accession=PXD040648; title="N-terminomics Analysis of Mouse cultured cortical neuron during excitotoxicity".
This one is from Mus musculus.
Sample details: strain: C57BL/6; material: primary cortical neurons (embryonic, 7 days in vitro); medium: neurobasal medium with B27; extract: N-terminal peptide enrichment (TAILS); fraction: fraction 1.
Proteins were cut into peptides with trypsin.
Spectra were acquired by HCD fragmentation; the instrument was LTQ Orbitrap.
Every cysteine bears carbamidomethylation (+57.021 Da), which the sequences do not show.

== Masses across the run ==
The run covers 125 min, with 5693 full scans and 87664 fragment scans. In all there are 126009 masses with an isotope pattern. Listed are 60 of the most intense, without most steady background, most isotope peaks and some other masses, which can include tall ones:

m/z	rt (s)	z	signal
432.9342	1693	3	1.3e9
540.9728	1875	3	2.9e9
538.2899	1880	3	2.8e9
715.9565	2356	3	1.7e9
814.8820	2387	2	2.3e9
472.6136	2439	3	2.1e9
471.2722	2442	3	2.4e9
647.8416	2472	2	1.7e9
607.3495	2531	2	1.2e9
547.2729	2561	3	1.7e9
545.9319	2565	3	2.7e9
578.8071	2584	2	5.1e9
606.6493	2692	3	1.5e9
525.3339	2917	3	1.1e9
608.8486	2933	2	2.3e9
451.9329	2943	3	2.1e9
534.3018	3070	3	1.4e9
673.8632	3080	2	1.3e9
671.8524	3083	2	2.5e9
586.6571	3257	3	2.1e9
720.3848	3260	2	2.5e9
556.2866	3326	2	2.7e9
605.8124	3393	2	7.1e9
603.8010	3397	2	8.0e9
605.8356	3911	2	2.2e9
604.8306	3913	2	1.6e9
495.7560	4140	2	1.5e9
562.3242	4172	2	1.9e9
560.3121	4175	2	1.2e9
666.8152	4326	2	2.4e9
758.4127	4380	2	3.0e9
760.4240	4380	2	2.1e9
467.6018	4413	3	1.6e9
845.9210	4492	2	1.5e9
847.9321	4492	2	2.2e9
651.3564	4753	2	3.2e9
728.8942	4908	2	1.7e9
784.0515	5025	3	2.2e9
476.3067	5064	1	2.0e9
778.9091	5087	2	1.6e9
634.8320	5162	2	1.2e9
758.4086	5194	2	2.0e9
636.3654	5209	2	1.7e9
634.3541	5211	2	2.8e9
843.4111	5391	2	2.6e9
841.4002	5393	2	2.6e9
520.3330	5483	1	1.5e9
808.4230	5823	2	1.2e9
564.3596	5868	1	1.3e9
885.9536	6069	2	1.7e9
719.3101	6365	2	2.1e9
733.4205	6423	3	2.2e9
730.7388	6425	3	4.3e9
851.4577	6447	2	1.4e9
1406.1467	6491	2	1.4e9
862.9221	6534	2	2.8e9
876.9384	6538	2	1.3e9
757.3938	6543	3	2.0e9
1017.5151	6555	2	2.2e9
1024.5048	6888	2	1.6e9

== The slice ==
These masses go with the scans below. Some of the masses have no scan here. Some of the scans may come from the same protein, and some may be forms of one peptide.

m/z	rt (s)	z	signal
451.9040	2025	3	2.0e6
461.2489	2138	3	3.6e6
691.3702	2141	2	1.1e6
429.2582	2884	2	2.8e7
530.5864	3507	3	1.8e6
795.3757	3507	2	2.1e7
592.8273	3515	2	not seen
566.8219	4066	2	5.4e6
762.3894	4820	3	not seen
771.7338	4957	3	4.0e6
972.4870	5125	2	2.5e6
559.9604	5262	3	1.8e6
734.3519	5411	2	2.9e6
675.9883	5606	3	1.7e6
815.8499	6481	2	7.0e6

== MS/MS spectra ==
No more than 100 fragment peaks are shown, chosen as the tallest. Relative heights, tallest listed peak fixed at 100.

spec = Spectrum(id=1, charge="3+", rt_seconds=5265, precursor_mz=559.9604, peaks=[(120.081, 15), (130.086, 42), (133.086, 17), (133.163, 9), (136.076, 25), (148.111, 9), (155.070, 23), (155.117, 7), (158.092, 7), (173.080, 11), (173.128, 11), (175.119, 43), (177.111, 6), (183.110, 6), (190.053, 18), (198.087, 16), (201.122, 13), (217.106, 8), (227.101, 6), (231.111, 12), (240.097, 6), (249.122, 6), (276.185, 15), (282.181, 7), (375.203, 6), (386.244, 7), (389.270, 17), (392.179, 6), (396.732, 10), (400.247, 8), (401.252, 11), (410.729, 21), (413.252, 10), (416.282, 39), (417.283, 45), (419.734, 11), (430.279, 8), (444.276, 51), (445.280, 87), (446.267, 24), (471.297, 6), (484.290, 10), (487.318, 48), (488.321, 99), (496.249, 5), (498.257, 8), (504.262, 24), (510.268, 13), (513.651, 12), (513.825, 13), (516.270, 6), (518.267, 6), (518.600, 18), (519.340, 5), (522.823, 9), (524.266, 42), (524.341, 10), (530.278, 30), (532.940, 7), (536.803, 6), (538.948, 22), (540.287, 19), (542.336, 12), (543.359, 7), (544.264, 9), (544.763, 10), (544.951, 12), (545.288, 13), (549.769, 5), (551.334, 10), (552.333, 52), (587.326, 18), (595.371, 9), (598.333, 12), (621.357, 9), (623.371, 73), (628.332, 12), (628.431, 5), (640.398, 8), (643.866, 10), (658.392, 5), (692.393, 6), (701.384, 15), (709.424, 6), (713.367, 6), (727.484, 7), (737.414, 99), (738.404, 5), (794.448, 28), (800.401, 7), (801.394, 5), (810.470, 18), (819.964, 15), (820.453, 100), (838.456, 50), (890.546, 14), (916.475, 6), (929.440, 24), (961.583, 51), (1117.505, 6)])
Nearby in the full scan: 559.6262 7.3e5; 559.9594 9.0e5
Assignments: 120.08: Imm-F, 158.09: y1-NH3, 175.12: y1, 249.12: a2, 413.25: y4-NH3, 430.28: y4, 536.80: y9 2+, 543.36: y5, 587.33: y10 2+, 643.87: y11 2+, 658.39: y6, 701.38: y12 2+, 916.48: y8, 1117.51: b9-H2O
Hits: {"EFDLTK[Dimethyl]EEDLAALR": "about even"}

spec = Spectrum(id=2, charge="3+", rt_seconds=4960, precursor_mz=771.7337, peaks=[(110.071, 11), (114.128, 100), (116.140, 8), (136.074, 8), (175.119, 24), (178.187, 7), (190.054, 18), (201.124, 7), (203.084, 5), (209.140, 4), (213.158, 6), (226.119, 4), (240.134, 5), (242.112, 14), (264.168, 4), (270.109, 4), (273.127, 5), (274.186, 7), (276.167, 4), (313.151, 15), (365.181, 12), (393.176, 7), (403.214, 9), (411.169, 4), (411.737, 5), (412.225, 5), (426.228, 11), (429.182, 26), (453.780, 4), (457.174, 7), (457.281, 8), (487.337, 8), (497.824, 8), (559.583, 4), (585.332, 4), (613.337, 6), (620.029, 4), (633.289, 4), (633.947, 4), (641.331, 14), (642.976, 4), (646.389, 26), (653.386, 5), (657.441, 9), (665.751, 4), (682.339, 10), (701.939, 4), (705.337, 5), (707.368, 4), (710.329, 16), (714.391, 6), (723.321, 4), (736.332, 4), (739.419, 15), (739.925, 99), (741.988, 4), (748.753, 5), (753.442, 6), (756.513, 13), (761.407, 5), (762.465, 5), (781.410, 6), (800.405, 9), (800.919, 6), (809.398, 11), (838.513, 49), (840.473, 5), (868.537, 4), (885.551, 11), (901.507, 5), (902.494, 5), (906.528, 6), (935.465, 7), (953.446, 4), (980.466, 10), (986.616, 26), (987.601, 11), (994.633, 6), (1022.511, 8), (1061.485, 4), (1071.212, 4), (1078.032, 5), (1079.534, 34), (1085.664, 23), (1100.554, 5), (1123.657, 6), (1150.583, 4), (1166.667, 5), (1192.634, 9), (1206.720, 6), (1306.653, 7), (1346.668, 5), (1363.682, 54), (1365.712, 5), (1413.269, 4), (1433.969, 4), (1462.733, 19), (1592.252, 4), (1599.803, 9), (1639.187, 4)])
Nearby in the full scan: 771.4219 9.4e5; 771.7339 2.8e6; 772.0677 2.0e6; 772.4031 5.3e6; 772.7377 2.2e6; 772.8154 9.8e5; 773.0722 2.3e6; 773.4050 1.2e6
Assignments: 110.07: Imm-H, 114.13: a1, 175.12: y1, 213.16: b2, 274.19: y2, 426.23: b7 2+, 457.28: b4, 585.33: b5, 646.39: y6, 682.34: y14 2+, 714.39: b6, 761.41: y7, 800.41: y16 2+, 935.47: y9, 1022.51: y10, 1078.03: y21-NH3 2+, 1079.53: y11, 1192.63: y12, 1306.65: y13, 1346.67: y14-NH3, 1363.68: y14, 1462.73: y15, 1599.80: y16
Hits: {"[Dimethyl]-LAMLQEHVGNLGSSSDLASTVR": "highly likely"}

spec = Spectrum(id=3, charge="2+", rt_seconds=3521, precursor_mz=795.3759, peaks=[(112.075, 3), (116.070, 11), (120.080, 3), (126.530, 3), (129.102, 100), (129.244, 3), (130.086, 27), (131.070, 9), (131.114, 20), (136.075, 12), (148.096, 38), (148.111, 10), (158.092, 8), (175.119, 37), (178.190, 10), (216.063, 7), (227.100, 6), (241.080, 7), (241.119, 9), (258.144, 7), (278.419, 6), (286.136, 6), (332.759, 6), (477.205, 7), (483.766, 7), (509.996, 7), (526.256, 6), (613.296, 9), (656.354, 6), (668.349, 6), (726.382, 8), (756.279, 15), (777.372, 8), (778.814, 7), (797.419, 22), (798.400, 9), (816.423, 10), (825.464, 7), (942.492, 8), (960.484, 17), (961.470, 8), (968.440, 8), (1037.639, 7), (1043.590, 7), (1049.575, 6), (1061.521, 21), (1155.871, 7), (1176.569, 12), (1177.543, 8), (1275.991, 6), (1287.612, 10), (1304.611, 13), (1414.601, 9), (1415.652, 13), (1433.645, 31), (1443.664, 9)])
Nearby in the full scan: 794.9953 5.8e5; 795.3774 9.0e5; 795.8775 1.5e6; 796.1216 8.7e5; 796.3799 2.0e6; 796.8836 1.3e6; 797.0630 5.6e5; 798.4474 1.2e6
Assignments: 129.10: a1, 136.08: Imm-Y, 158.09: y1-NH3, 175.12: y1, 258.14: a2, 286.14: b2, 526.26: y4, 613.30: y5, 726.38: y6, 797.42: y7, 960.48: y8, 1061.52: y9, 1176.57: y10, 1304.61: y11, 1415.65: b12, 1433.65: y12
Hits: {"[Dimethyl]-QEQDTYALSSYTR": "highly likely"}

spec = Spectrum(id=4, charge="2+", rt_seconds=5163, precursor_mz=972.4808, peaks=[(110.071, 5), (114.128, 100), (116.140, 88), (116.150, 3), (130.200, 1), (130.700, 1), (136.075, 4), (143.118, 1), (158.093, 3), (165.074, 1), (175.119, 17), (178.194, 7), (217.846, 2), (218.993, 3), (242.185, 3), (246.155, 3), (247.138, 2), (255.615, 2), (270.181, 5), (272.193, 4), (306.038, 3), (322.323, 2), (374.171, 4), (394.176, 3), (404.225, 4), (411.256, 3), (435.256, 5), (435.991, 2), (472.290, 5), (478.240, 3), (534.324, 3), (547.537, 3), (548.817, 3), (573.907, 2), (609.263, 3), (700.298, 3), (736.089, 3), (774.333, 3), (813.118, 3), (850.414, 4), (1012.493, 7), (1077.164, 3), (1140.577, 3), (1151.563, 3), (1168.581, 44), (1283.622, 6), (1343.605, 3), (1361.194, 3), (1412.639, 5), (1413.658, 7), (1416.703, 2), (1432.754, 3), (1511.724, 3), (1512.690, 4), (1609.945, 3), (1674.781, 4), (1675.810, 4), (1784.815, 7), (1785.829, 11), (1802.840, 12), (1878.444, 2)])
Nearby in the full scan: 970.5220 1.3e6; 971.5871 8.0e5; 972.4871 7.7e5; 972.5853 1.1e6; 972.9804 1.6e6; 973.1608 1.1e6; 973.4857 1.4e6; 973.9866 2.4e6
Assignments: 114.13: a1, 136.08: Imm-Y, 158.09: y1-NH3, 175.12: y1, 242.19: a2, 246.16: y2, 270.18: b2, 404.23: y4, 1012.49: y9, 1151.56: y11-NH3, 1168.58: y11, 1283.62: y12, 1412.64: y13, 1511.72: y14, 1674.78: y15, 1784.82: y16-H2O, 1785.83: y16-NH3, 1802.84: y16
Hits: {"[Dimethyl]-LQYVEDGVYSMQVASAR": "highly likely"}

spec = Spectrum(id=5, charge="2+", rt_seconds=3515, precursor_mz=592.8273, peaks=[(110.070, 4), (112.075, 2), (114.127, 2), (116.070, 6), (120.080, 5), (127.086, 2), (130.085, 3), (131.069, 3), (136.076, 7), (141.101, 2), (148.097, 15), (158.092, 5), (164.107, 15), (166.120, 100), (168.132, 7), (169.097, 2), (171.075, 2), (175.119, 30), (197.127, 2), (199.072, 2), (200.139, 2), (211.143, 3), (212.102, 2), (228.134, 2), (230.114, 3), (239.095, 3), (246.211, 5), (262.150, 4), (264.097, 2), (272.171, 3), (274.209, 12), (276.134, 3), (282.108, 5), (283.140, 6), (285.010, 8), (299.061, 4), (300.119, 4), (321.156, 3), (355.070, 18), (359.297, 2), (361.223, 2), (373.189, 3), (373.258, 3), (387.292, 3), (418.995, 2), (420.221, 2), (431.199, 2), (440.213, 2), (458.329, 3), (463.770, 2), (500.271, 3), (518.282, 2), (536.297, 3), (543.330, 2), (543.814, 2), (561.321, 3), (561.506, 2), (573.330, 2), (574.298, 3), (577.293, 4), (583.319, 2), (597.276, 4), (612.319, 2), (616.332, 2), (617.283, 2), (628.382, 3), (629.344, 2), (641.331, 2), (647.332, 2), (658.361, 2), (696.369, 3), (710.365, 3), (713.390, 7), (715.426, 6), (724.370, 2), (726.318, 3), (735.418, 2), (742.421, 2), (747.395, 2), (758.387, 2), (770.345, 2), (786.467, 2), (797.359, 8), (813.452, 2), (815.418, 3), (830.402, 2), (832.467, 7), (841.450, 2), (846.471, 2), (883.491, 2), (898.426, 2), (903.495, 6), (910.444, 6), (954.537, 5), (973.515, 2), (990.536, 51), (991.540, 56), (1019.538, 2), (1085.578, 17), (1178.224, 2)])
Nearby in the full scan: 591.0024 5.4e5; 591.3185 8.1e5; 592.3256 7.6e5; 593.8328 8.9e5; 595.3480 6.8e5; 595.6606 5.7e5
Assignments: 158.09: y1-NH3, 175.12: y1, 373.19: b4, 373.26: y3, 616.33: y5, 696.37: y6-NH3, 713.39: y6, 883.49: y8, 954.54: y9, 1085.58: y10
Hits: {"[Dimethyl]-AMAAVPQDVVR": "about even"}

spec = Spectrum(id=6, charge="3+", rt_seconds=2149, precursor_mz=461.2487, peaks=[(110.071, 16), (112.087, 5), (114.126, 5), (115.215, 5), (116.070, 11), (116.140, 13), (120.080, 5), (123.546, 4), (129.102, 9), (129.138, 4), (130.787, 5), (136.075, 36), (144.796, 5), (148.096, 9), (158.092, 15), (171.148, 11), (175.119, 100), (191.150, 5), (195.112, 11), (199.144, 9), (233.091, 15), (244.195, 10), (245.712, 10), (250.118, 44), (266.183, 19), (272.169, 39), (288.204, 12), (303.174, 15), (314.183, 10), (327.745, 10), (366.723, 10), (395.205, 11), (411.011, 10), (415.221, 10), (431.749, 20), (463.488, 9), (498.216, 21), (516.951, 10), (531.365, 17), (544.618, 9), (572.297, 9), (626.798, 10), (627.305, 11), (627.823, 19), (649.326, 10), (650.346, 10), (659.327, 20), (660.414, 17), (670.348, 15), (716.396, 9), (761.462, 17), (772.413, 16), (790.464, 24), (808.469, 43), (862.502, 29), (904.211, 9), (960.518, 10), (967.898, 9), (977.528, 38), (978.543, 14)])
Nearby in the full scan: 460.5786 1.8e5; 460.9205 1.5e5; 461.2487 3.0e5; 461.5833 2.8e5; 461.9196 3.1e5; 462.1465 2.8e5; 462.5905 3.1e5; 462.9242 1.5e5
Assignments: 112.09: Imm-R-NH3, 136.08: Imm-Y, 158.09: y1-NH3, 175.12: y1, 266.18: y4 2+, 288.20: y2, 431.75: y7 2+, 531.37: y4, 627.82: y10 2+, 660.41: y5, 761.46: y6, 862.50: y7, 960.52: y8-NH3, 977.53: y8
Hits: {"[Dimethyl]-VNYDTTESK[Dimethyl]LR": "highly likely"}

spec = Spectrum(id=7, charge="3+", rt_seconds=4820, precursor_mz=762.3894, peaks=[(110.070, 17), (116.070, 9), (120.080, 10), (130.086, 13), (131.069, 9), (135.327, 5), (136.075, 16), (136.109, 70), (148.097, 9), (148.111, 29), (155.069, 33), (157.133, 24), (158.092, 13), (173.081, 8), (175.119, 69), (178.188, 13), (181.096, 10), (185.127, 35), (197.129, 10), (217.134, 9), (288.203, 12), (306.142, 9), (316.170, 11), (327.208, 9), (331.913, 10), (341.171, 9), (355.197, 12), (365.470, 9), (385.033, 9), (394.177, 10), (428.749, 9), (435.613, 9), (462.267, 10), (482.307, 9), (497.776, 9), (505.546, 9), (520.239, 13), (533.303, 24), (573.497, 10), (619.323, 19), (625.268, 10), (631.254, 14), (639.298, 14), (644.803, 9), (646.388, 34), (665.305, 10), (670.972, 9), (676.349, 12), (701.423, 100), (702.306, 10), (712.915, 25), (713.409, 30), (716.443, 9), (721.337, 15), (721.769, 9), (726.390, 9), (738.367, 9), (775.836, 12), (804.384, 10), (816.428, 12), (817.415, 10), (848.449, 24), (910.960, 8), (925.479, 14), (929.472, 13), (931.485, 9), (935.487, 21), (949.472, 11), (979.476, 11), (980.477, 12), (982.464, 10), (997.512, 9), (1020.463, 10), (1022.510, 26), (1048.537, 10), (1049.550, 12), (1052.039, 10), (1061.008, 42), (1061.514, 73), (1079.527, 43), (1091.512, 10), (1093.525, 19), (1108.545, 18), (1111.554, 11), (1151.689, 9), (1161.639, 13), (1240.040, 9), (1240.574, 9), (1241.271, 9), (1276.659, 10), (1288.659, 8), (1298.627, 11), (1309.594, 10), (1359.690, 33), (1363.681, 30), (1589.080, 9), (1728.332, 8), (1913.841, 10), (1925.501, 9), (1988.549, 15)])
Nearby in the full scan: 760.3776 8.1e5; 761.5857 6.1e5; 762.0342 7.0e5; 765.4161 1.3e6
Relative to scan 2, this peptide measures about 28.03 Da lighter. Shared peaks include scan 2's y1, y6, y10, y11 and y14. Shifted by that mass: that scan's b2 to 185.13.
Assignments: 110.07: Imm-H, 157.13: a2, 158.09: y1-NH3, 175.12: y1, 185.13: b2, 316.17: b3, 462.27: y4, 533.30: y5, 646.39: y6, 848.45: y8, 935.49: y9, 1022.51: y10, 1061.51: y11-H2O, 1079.53: y11, 1288.66: y13-H2O, 1363.68: y14
Hits: {"LAMLQEHVGNLGSSSDLASTVR": "almost certain"}

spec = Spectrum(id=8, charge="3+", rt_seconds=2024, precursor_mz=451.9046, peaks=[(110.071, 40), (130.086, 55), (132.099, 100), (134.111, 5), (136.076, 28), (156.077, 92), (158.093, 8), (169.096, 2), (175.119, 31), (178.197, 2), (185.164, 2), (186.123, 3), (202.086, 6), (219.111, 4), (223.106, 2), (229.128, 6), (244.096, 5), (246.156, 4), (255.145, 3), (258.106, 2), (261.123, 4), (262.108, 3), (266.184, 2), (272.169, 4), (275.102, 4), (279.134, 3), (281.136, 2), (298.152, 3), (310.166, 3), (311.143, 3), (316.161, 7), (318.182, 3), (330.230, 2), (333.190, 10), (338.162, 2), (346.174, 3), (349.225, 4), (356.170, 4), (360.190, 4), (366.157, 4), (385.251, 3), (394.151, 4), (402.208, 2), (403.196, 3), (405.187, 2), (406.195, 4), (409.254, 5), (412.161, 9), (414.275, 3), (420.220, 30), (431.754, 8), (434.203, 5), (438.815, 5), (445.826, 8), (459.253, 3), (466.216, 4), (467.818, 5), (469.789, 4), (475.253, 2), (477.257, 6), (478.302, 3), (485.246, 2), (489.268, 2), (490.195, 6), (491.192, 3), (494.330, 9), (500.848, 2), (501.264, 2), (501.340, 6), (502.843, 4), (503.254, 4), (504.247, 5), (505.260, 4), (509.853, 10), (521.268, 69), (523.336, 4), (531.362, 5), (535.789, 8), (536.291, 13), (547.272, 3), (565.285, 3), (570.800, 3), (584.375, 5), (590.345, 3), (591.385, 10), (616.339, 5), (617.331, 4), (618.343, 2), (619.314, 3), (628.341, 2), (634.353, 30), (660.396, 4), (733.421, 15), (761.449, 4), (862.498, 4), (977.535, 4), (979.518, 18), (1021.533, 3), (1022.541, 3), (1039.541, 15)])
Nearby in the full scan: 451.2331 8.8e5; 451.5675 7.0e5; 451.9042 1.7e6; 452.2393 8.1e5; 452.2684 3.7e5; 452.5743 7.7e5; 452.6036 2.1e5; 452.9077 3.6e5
Assignments: 136.08: Imm-Y, 158.09: y1-NH3, 175.12: y1, 186.12: a2, 266.18: y4 2+, 431.75: y7 2+, 489.27: y8 2+, 531.36: y4, 570.80: y9 2+, 619.31: y10-NH3 2+, 660.40: y5, 761.45: y6, 862.50: y7, 977.54: y8
Hits: {"VNYDTTESK[Dimethyl]LR": "about even"}

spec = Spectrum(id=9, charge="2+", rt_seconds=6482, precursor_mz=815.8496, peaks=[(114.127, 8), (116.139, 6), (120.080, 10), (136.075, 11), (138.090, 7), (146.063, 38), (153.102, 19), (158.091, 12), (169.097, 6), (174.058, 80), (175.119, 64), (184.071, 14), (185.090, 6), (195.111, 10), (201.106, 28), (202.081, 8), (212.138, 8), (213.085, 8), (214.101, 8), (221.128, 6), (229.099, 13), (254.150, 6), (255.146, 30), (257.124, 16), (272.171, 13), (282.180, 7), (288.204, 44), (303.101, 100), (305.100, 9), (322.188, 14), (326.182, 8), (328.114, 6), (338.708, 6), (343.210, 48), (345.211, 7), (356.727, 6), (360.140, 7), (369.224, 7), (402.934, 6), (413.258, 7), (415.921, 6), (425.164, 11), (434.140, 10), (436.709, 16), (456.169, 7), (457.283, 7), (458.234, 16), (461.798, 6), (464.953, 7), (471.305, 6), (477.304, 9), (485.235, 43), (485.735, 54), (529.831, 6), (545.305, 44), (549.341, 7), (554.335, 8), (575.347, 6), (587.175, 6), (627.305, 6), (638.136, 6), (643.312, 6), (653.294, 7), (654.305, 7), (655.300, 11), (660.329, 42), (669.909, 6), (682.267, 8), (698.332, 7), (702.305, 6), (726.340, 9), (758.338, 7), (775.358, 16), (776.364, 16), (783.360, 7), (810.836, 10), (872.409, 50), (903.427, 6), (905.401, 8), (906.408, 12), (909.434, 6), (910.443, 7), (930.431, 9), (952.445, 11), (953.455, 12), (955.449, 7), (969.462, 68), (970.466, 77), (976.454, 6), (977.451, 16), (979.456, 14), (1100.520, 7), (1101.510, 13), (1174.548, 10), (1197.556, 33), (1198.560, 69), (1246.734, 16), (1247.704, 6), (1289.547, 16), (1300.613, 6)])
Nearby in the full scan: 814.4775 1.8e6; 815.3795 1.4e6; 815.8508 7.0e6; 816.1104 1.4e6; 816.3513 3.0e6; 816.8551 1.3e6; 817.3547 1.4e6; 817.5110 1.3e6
Assignments: 146.06: a1, 158.09: y1-NH3, 174.06: b1, 175.12: y1, 185.09: internal PD-CO, 195.11: internal PP, 201.11: internal MP-CO, 213.09: internal PD, 229.10: internal MP, 288.20: y2, 303.10: b2, 328.11: internal PDD, 360.14: internal MPM, 425.16: internal PPDD, 434.14: b3, 436.71: y7 2+, 456.17: internal PDDQ, 485.24: y8 2+, 545.31: y4, 660.33: y5, 682.27: internal PPDDQE, 758.34: y6-NH3, 775.36: y6, 872.41: y7, 952.45: y8-NH3, 953.46: y8-NH3 iso1, 969.46: y8, 970.47: y8 iso1, 1197.56: y10
Hits: {"[Acetyl]-MEMPMPPDDQELR": "almost certain"}

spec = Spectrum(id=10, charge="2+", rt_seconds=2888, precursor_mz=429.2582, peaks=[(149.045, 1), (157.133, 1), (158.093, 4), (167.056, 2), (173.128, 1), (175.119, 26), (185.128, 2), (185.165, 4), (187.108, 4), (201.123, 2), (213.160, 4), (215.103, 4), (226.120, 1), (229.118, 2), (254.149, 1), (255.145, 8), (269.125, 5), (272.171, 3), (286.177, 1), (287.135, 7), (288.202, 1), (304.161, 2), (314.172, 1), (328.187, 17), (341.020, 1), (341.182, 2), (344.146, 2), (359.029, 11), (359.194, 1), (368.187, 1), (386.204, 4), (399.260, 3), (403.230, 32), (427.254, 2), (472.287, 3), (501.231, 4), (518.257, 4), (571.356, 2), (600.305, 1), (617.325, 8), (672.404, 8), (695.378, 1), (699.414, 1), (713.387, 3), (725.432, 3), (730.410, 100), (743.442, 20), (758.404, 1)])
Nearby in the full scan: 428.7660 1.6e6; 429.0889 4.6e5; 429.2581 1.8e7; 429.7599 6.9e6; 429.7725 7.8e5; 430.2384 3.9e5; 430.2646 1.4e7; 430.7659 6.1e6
Assignments: 158.09: y1-NH3, 175.12: y1, 185.17: internal LV-CO, 187.11: internal VD-CO, 201.12: internal VE-CO, 213.16: internal LV, 215.10: internal VD, 229.12: internal VE, 287.14: y2-NH3, 304.16: y2, 314.17: internal VDV, 328.19: internal LVD, 344.15: internal DVE, 386.20: y3-NH3, 403.23: y3, 427.25: internal LVDV, 501.23: y4-NH3, 518.26: y4, 600.31: y5-NH3, 617.33: y5, 713.39: y6-NH3, 730.41: y6
Hits: {"[Dimethyl]-VLVDVER": "highly likely"}

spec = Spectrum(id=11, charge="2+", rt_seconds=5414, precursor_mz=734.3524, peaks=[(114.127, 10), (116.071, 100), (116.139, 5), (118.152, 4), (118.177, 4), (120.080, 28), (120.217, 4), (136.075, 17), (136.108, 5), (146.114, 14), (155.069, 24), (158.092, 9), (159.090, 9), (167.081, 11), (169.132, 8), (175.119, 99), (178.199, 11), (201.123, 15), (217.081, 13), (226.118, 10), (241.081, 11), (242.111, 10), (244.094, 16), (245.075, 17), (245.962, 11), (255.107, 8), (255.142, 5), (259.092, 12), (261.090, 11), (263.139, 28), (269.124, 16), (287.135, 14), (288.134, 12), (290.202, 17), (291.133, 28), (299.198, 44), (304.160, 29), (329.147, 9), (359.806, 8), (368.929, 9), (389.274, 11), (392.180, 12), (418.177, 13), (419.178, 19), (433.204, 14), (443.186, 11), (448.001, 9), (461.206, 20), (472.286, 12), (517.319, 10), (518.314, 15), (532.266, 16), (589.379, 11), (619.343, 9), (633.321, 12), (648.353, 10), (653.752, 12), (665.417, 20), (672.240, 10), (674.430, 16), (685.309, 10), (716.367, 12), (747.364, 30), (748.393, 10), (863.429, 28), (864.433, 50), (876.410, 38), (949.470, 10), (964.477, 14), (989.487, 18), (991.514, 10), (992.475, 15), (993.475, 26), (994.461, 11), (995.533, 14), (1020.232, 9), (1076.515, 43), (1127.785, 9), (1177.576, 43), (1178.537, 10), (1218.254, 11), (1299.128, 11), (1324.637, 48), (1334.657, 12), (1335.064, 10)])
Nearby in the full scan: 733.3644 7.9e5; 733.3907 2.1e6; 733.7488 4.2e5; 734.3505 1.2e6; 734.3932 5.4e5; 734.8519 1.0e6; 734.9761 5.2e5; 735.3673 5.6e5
Assignments: 116.07: a1, 120.08: Imm-F, 158.09: y1-NH3, 175.12: y1, 201.12: internal SL, 241.08: internal EE-H2O, 244.09: internal EN, 259.09: internal EE, 263.14: a2, 287.14: y2-NH3, 291.13: b2, 304.16: y2, 392.18: b3, 433.20: y3, 461.21: b4-H2O, 532.27: y4, 633.32: y5, 747.36: y6, 876.41: y7, 989.49: y8, 1076.52: y9, 1177.58: y10, 1324.64: y11
Hits: {"[Dimethyl]-DFTSLENTVEER": "highly likely"}

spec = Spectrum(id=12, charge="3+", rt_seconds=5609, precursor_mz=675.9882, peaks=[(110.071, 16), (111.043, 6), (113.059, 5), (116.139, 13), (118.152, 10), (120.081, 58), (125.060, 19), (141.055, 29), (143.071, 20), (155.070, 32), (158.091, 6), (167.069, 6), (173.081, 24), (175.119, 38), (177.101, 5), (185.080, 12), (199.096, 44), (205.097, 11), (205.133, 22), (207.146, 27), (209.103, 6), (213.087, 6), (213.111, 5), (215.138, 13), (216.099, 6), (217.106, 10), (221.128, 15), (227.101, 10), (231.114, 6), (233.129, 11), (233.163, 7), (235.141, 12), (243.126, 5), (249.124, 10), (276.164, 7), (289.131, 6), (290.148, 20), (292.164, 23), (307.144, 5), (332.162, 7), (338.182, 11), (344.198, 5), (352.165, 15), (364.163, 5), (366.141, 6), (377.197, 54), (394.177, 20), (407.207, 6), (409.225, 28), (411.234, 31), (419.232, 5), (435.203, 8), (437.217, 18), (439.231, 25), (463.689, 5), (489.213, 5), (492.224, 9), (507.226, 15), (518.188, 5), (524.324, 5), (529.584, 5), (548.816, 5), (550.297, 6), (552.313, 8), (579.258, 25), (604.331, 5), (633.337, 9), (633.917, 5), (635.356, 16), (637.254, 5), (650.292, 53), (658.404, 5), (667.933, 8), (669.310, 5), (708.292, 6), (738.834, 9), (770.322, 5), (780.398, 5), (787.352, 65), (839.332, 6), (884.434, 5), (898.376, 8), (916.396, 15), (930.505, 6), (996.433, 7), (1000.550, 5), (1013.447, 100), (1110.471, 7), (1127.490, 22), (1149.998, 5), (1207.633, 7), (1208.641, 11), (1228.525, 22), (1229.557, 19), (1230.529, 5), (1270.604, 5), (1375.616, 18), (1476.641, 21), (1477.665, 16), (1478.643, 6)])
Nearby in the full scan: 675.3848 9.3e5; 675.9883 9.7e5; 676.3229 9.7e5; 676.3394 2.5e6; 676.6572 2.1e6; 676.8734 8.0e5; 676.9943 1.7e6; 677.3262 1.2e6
Assignments: 110.07: Imm-H, 120.08: Imm-F, 158.09: y1-NH3, 175.12: y1, 177.10: internal FG-CO, 205.10: internal FG, 205.13: a2, 209.10: internal HA, 215.14: internal IT, 216.10: internal TN, 221.13: internal TF-CO, 227.10: internal PE, 231.11: internal TF-H2O, 233.13: b2, 249.12: internal TF, 289.13: y2-NH3, 290.15: b3, 352.17: internal FGF, 364.16: internal PEH, 377.20: y3, 394.18: y7 2+, 409.23: a4, 419.23: internal GFIT, 437.22: b4, 492.22: y4, 507.23: y9 2+, 550.30: b5, 579.26: y5, 633.34: b6-H2O, 637.25: internal PEHASD, 650.29: y6, 738.83: y13 2+, 770.32: y7-NH3, 780.40: b7-H2O, 787.35: y7, 898.38: y8-H2O, 916.40: y8, 996.43: y9-NH3, 1013.45: y9, 1110.47: y10-NH3, 1127.49: y10, 1228.53: y11, 1375.62: y12, 1476.64: y13
Hits: {"[Dimethyl]-GFGFITFTNPEHASDAMR": "highly likely"}

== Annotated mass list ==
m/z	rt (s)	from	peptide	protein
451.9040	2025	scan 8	VNYDTTESK[Dimethyl]LR (only a guess)	Snrnp70, if the peptide is right
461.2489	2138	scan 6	[Dimethyl]-VNYDTTESK[Dimethyl]LR	Snrnp70
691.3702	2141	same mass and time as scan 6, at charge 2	[Dimethyl]-VNYDTTESK[Dimethyl]LR	Snrnp70
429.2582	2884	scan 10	[Dimethyl]-VLVDVER	Snrnp70
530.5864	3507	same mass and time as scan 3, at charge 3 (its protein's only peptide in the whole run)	[Dimethyl]-QEQDTYALSSYTR	Acat1 (rests on one peptide)
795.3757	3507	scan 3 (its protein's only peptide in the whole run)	[Dimethyl]-QEQDTYALSSYTR	Acat1 (rests on one peptide)
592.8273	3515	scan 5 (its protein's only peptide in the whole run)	[Dimethyl]-AMAAVPQDVVR (only a guess)	Ncln, if the peptide is right (rests on one peptide)
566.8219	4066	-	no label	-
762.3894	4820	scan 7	LAMLQEHVGNLGSSSDLASTVR	Ckap4
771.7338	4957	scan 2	[Dimethyl]-LAMLQEHVGNLGSSSDLASTVR	Ckap4
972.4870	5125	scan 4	[Dimethyl]-LQYVEDGVYSMQVASAR	Ckap4
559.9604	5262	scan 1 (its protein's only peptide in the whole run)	EFDLTK[Dimethyl]EEDLAALR (only a guess)	Opa1, if the peptide is right (rests on one peptide)
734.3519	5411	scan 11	[Dimethyl]-DFTSLENTVEER	Ckap4
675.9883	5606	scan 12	[Dimethyl]-GFGFITFTNPEHASDAMR	Rbm3
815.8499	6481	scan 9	[Acetyl]-MEMPMPPDDQELR	Cherp

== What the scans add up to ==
- Scans 2, 4, 7 and 11: 3 peptides of Cytoskeleton-associated protein 4 (Ckap4, Q8BMK4). These scans cover residues 208-219, 393-409 and 428-449 of its 575 residues.
- Scans 6 and 10: 2 peptides of U1 small nuclear ribonucleoprotein 70 kDa (Snrnp70, Q62376). These scans cover residues 110-120 and 174-180 of its 448 residues. Scan 8 may belong here too.